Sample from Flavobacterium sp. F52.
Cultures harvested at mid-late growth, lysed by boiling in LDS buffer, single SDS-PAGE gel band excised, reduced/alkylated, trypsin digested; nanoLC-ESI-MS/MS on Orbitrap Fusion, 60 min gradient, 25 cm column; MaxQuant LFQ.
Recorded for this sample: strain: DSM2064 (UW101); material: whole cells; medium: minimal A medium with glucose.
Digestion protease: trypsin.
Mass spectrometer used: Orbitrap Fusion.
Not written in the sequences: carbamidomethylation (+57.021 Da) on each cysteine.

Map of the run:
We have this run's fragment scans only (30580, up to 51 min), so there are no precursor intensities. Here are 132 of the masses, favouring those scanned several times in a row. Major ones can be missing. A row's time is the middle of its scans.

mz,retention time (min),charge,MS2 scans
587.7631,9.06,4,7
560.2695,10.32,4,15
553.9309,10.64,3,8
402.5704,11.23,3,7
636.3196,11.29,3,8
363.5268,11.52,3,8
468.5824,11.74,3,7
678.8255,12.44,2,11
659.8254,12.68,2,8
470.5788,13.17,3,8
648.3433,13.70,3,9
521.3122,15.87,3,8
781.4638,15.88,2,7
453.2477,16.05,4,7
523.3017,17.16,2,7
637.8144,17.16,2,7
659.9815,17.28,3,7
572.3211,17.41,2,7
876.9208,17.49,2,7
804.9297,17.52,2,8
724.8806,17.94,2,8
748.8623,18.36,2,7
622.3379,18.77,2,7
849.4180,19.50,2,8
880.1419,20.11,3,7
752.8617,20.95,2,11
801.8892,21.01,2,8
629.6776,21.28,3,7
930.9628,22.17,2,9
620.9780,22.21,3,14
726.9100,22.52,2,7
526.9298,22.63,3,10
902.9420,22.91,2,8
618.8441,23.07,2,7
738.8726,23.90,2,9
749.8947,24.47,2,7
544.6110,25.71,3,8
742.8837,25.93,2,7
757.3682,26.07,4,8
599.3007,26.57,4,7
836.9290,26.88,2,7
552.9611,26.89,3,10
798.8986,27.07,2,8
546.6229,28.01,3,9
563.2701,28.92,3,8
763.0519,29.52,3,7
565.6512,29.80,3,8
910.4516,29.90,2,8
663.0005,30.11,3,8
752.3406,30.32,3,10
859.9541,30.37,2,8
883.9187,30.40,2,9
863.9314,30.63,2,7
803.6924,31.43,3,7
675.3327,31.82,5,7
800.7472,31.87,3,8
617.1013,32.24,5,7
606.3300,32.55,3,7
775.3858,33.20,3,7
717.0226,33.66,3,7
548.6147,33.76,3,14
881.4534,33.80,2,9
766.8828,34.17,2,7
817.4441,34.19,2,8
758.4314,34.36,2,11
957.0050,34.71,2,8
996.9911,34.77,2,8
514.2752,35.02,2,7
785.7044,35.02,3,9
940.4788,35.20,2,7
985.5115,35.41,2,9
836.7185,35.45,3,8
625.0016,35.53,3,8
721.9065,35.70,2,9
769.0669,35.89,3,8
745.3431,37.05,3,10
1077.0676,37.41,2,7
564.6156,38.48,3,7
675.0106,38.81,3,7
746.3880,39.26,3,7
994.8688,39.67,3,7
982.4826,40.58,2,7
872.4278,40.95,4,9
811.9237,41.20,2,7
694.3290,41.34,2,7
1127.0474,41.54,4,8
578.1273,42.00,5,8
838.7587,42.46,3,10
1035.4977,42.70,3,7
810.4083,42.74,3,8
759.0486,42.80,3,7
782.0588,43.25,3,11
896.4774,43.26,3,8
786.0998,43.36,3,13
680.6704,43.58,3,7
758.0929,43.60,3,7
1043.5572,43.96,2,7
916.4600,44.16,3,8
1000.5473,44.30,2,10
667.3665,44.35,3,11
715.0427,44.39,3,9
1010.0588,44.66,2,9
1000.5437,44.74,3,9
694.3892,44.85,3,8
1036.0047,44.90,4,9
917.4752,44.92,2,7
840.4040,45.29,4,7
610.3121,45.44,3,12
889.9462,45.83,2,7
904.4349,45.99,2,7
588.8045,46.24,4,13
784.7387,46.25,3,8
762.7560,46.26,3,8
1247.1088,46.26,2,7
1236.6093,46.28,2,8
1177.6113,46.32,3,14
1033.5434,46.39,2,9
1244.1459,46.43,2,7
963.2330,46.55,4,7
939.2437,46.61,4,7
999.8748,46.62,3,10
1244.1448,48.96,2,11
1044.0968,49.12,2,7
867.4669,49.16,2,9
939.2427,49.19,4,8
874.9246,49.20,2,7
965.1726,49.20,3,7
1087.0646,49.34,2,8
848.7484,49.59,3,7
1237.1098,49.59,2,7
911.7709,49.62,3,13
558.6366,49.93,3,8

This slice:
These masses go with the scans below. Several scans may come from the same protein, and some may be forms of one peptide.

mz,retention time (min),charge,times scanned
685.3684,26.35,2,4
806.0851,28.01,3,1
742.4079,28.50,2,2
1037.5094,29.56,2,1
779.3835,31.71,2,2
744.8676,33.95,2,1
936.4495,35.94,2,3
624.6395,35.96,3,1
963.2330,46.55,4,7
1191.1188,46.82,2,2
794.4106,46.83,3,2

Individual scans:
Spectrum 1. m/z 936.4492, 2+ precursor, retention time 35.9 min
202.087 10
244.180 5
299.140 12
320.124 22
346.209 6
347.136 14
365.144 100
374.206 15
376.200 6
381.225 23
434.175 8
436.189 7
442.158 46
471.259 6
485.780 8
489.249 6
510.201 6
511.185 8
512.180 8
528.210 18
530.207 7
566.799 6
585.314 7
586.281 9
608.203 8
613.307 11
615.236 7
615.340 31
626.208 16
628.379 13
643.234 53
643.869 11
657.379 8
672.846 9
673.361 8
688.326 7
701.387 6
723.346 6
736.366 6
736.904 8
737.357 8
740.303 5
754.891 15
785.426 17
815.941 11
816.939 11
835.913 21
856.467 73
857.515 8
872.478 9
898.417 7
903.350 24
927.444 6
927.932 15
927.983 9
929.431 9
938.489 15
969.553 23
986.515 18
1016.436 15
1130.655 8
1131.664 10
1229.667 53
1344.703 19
Leading candidate: SNYYDPYIAQYIHPK, probability 99%
Source protein: Phospholipid/glycerol acyltransferase (NU08_2993, A0A444VWX5, Flavobacterium anhuiense)
Annotated peaks:
b3 365.144
y7 856.467
y10 1229.667
b5 643.234
internal YYD 442.158
y10^2+ 615.340
b7 903.350
y8 969.553
y3 381.225
y13^2+ 835.913
y11 1344.703
b4 528.210
y6 785.426
b5-NH3 626.208
b8 1016.436
prec-NH3^2+ 927.932
internal PYI 374.206
b3-H2O 347.136
y11^2+ 672.846
y5 657.379
b4-NH3 511.185
b4-H2O 510.201
internal PYIAQY 736.366
prec-H2O^2+ 927.444
b6 740.303

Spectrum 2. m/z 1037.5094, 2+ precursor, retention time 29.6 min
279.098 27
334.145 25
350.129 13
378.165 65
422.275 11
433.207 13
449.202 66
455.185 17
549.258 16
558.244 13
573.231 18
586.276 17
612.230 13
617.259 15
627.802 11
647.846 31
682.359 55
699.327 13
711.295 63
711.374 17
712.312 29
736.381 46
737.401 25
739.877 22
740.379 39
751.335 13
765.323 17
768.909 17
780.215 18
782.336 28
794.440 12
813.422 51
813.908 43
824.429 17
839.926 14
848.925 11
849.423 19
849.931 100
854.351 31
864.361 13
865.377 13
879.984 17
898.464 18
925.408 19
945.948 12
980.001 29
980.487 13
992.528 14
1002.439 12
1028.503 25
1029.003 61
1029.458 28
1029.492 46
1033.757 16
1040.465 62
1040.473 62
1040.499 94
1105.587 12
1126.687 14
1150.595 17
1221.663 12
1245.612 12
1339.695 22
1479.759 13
Leading candidate: not identified

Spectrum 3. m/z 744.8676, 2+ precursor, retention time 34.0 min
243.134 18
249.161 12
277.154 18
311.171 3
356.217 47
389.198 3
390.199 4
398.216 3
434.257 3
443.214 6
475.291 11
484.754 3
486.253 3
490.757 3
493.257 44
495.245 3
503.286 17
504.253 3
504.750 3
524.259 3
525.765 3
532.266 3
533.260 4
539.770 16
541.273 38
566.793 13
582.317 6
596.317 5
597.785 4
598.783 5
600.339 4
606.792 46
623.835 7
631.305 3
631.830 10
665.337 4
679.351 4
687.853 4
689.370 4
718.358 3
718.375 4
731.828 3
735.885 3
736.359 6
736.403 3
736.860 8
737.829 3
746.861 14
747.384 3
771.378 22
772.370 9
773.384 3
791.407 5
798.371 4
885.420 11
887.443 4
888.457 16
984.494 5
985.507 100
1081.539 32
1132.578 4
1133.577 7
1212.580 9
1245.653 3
Leading candidate: YIMPVNPFENHK, probability 99%
Source protein: Phospholipid/glycerol acyltransferase (NU08_2993, A0A444VWX5, Flavobacterium anhuiense)
Annotated peaks:
y10^2+ 606.792
y9^2+ 541.273
y9 1081.539
y6 771.378
b2 277.154
a2 249.161
y7 885.420
y10 1212.580
prec-NH3^2+ M+1 736.860
y7^2+ 443.214
prec-NH3^2+ 736.359
y8 984.494
y10-H2O^2+ 597.785
b6 718.358
internal PVN 311.171
y3 398.216
y9-H2O^2+ 532.266
Looks chimeric with: IELFPPGHYLSSK, 2+, precursor 744.39. Ions: b2 243.134, b3 356.217, y4 434.257, b4 503.286, b5 600.339, y7 791.407, y8 888.457, y9 985.507, y10 1132.578, y11 1245.653

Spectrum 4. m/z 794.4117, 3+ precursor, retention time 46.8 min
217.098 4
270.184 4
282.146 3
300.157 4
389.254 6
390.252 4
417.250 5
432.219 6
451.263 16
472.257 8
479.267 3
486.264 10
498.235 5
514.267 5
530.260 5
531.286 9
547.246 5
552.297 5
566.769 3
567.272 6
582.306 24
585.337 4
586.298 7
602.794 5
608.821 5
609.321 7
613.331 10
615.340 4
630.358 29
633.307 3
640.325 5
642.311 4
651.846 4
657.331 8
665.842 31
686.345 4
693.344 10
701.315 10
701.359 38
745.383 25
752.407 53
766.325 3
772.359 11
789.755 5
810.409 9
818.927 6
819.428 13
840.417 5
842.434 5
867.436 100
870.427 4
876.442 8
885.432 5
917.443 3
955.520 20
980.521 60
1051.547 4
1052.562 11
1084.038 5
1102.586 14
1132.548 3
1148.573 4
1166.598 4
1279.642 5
Leading candidate: VVAFNVDPLFNNAIDGLMYIR, probability 99%
Source protein: Phospholipid/glycerol acyltransferase (NU08_2993, A0A444VWX5, Flavobacterium anhuiense)
Annotated peaks:
y7 867.436
y8 980.521
y6 752.407
b6 630.358
b7 745.383
y4 582.306
b9 955.520
y3 451.263
b10 1102.586
b6-NH3 613.331
b5 531.286
y14-NH3^2+ 810.409
internal PLFN 472.257
internal PLFNNA 657.331
y15^2+ 876.442
internal PLFNN 586.298
a4 389.254
internal VAFN 432.219
y14^2+ 818.927
b5-NH3 514.267
y11^2+ 640.325
b4 417.250
b8 842.434
y11 1279.642
y9 1051.547
b3 270.184
y10-NH3 1148.573

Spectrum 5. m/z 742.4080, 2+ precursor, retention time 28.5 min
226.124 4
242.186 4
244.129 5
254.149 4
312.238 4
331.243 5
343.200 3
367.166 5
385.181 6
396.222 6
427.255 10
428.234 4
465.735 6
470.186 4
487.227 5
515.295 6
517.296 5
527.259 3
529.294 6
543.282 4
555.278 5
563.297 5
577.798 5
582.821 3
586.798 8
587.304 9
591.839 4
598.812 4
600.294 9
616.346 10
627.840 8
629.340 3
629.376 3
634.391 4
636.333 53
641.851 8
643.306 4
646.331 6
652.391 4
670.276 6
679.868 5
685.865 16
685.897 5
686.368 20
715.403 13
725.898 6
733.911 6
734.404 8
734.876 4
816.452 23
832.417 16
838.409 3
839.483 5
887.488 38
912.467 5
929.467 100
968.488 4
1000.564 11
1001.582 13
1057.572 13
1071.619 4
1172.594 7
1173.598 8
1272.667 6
Leading candidate: LVVDKPWEEGALK, probability 50%; or LVVDKPWEEGAIK, probability 50%
The I/L forms fit the peaks equally well.
Source protein: Phospholipid/glycerol acyltransferase (NU08_2993, A0A444VWX5, Flavobacterium anhuiense)
Annotated peaks under the best match:
y8 929.467
y11^2+ 636.333
y12^2+ M+1 686.368
y7 832.417
y12^2+ 685.865
y9 1057.572
b4 427.255
y10^2+ M+1 587.304
y10^2+ 586.798
y10 M+1 1173.598
y10 1172.594
y6 646.331
internal PWEEGA 670.276
y9^2+ 529.294
y10-H2O^2+ 577.798
internal DK 244.129
y5 517.296
b6-H2O 634.391
b6 652.391
y2-H2O 242.186
internal DKPW 527.259

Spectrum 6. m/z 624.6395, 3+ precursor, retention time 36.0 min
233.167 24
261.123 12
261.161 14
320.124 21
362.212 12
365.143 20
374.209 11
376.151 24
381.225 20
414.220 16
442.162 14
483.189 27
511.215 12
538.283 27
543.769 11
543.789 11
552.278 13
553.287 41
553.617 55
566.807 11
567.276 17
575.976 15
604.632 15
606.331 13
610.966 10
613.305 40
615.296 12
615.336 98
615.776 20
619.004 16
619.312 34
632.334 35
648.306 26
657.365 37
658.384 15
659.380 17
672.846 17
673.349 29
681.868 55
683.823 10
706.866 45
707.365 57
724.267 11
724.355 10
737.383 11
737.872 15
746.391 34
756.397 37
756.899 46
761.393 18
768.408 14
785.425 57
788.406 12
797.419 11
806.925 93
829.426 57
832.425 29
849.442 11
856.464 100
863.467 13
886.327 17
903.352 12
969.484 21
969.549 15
Same neutral mass as scan 1, at another charge and at about the same time. Shared peaks include that scan's b7, y3, y5, y6, y7, y8, y10^2+ and y11^2+.
Leading candidate: SNYYDPYIAQYIHPK, probability 90%
Source protein: Phospholipid/glycerol acyltransferase (NU08_2993, A0A444VWX5, Flavobacterium anhuiense)
Annotated peaks:
y7 856.464
y10^2+ 615.336
y6 785.425
y5 657.365
internal YDP 376.151
y3 381.225
b3 365.143
b7-NH3 886.327
y11^2+ 672.846
y8 969.549
internal YYD 442.162
y6-NH3 768.408
b7 903.352
y9^2+ 566.807
Looks chimeric with: FLTVSLDKHAISWAER, 3+, precursor 625.00. Ions: y5 648.306, y6 761.393, y7 832.425, y8 969.484

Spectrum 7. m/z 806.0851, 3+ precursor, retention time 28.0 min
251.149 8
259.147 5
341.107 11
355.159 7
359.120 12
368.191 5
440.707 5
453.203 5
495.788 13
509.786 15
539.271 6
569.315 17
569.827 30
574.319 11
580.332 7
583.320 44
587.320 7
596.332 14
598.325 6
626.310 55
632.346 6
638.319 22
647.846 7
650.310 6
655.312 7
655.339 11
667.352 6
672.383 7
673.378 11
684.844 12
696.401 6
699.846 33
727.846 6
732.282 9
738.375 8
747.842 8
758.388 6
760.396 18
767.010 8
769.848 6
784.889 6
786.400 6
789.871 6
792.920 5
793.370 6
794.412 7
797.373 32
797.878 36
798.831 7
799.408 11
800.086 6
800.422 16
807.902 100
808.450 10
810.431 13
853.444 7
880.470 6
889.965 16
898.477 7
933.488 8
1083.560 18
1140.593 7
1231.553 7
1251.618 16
Leading candidate: HLSDGKPLGIFPAGEVSTYKDGK, probability 90%
Source protein: Phospholipid/glycerol acyltransferase (NU08_2993, A0A444VWX5, Flavobacterium anhuiense)
Annotated peaks:
y12^2+ 626.310
b11^2+ 583.320
y13^2+ 699.846
b6 638.319
y21^2+ 1083.560
b15^2+ 760.396
y17^2+ 889.965
y12 1251.618
prec-H2O^3+ M+1 800.422
b10^2+ 509.786
b11-H2O^2+ 574.319
b2 251.149
b17^2+ 853.444
internal PAGE 355.159
prec-H2O^3+ 800.086
y15^2+ 784.889
b7^2+ 368.191
b4 453.203

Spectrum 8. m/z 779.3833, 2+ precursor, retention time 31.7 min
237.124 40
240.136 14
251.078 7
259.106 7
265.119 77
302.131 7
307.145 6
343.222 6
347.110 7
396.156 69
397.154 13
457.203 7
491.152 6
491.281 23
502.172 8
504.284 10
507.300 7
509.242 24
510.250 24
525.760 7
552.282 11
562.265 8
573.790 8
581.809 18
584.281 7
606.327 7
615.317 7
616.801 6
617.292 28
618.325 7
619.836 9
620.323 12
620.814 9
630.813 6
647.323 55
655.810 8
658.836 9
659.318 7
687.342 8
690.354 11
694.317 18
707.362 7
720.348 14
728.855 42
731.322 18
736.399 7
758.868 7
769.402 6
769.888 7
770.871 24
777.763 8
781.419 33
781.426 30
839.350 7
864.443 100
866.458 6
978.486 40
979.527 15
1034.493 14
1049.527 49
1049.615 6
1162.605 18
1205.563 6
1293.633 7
Leading candidate: TYMLANPFEKDTK, probability 99%
Source protein: Phospholipid/glycerol acyltransferase (NU08_2993, A0A444VWX5, Flavobacterium anhuiense)
Annotated peaks:
y7 864.443
b2 265.119
b3 396.156
y11^2+ 647.323
y9 1049.527
y12^2+ 728.855
y8 978.486
a2 237.124
internal PFEKD 617.292
prec-NH3^2+ 770.871
b4 509.242
y4 491.281
b6 694.317
y10 1162.605
y10^2+ 581.809
y12-NH3^2+ 720.348
y5 620.323
b11^2+ 655.810
b5-H2O 562.265
y11 1293.633

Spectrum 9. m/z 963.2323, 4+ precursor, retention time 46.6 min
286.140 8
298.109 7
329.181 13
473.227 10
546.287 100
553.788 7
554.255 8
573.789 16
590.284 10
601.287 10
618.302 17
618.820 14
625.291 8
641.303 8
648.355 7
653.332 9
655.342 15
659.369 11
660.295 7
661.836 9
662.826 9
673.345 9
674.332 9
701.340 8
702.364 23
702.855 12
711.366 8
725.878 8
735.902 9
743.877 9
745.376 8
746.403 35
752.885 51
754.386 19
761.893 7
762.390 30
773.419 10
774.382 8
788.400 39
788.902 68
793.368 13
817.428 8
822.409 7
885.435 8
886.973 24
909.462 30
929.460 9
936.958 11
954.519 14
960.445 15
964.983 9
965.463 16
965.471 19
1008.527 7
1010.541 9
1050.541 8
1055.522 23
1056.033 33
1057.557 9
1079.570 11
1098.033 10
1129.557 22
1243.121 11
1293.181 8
Leading candidate: no confident match

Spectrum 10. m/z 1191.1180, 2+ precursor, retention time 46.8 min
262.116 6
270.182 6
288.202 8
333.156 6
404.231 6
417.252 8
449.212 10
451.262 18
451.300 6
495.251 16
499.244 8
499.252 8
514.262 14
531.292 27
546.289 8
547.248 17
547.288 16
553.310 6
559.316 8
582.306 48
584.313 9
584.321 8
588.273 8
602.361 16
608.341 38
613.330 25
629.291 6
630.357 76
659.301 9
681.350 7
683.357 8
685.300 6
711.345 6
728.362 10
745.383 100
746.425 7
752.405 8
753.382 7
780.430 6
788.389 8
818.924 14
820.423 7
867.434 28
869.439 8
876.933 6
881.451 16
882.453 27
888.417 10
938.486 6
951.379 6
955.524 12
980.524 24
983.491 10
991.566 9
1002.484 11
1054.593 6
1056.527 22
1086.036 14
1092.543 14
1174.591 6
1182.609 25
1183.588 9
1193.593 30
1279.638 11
Same neutral mass as scan 4, in a different charge state and at about the same time. Recurring here: scan 4's b9, y3, y4, y6, y7, y8, y11 and y14^2+.
Leading candidate: VVAFNVDPLFNNAIDGLMYIR, probability 99%
Source protein: Phospholipid/glycerol acyltransferase (NU08_2993, A0A444VWX5, Flavobacterium anhuiense)
Annotated peaks:
b7 745.383
b6 630.357
y4 582.306
y7 867.434
b5 531.292
b6-NH3 613.330
prec-NH3^2+ 1182.609
y8 980.524
y18^2+ 1056.527
y3 451.262
a6 602.361
y14^2+ 818.924
b5-NH3 514.262
b9 955.524
y11 1279.638
b7-NH3 728.362
y2 288.202
y6 752.405
b4 417.252
internal FN 262.116
internal AFN 333.156
b3 270.182
b9-NH3 938.486

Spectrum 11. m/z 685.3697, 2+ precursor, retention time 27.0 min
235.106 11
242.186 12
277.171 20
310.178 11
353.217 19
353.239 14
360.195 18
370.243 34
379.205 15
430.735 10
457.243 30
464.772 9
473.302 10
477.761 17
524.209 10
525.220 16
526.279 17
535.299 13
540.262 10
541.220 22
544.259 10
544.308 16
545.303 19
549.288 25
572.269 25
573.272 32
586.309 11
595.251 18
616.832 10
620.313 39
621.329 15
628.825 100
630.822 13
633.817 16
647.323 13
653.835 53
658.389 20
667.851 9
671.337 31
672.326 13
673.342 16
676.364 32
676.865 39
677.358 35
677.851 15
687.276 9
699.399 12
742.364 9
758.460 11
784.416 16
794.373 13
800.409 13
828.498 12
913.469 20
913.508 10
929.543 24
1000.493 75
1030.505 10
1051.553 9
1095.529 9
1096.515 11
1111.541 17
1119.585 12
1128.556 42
Leading candidate: IKQSEIVDFYK, probability 99%
Annotated peaks:
y10^2+ 628.825
y8 1000.493
y9 1128.556
y10-NH3^2+ 620.313
prec-NH3^2+ 676.865
b3 370.243
prec-H2O^2+ 676.364
y5 671.337
y3 457.243
y4 572.269
y7 913.469
b3-NH3 353.217
y9-NH3 1111.541
y6 784.416
b2 242.186
b6 699.399
y2 310.178
b5 586.309
b8 913.508

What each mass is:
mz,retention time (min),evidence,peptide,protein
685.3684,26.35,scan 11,IKQSEIVDFYK,-
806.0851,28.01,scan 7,HLSDGKPLGIFPAGEVSTYKDGK,Phospholipid/glycerol acyltransferase (A0A444VWX5)
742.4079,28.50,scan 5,LVVDKPWEEGALK (I or L uncertain),Phospholipid/glycerol acyltransferase (A0A444VWX5)
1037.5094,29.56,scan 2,not assigned,-
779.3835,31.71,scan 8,TYMLANPFEKDTK,Phospholipid/glycerol acyltransferase (A0A444VWX5)
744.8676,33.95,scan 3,YIMPVNPFENHK,Phospholipid/glycerol acyltransferase (A0A444VWX5)
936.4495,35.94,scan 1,SNYYDPYIAQYIHPK,Phospholipid/glycerol acyltransferase (A0A444VWX5)
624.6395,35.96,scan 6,SNYYDPYIAQYIHPK,Phospholipid/glycerol acyltransferase (A0A444VWX5)
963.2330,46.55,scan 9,not assigned,-
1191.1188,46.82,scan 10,VVAFNVDPLFNNAIDGLMYIR,Phospholipid/glycerol acyltransferase (A0A444VWX5)
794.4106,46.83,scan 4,VVAFNVDPLFNNAIDGLMYIR,Phospholipid/glycerol acyltransferase (A0A444VWX5)

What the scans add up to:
- Scans 1, 3, 4, 5, 6, 7, 8 and 10: 6 peptides of Phospholipid/glycerol acyltransferase (NU08_2993, A0A444VWX5, Flavobacterium anhuiense). These scans cover residues 125-136, 151-186, 265-277, 483-497 and 551-571 of its 600 residues.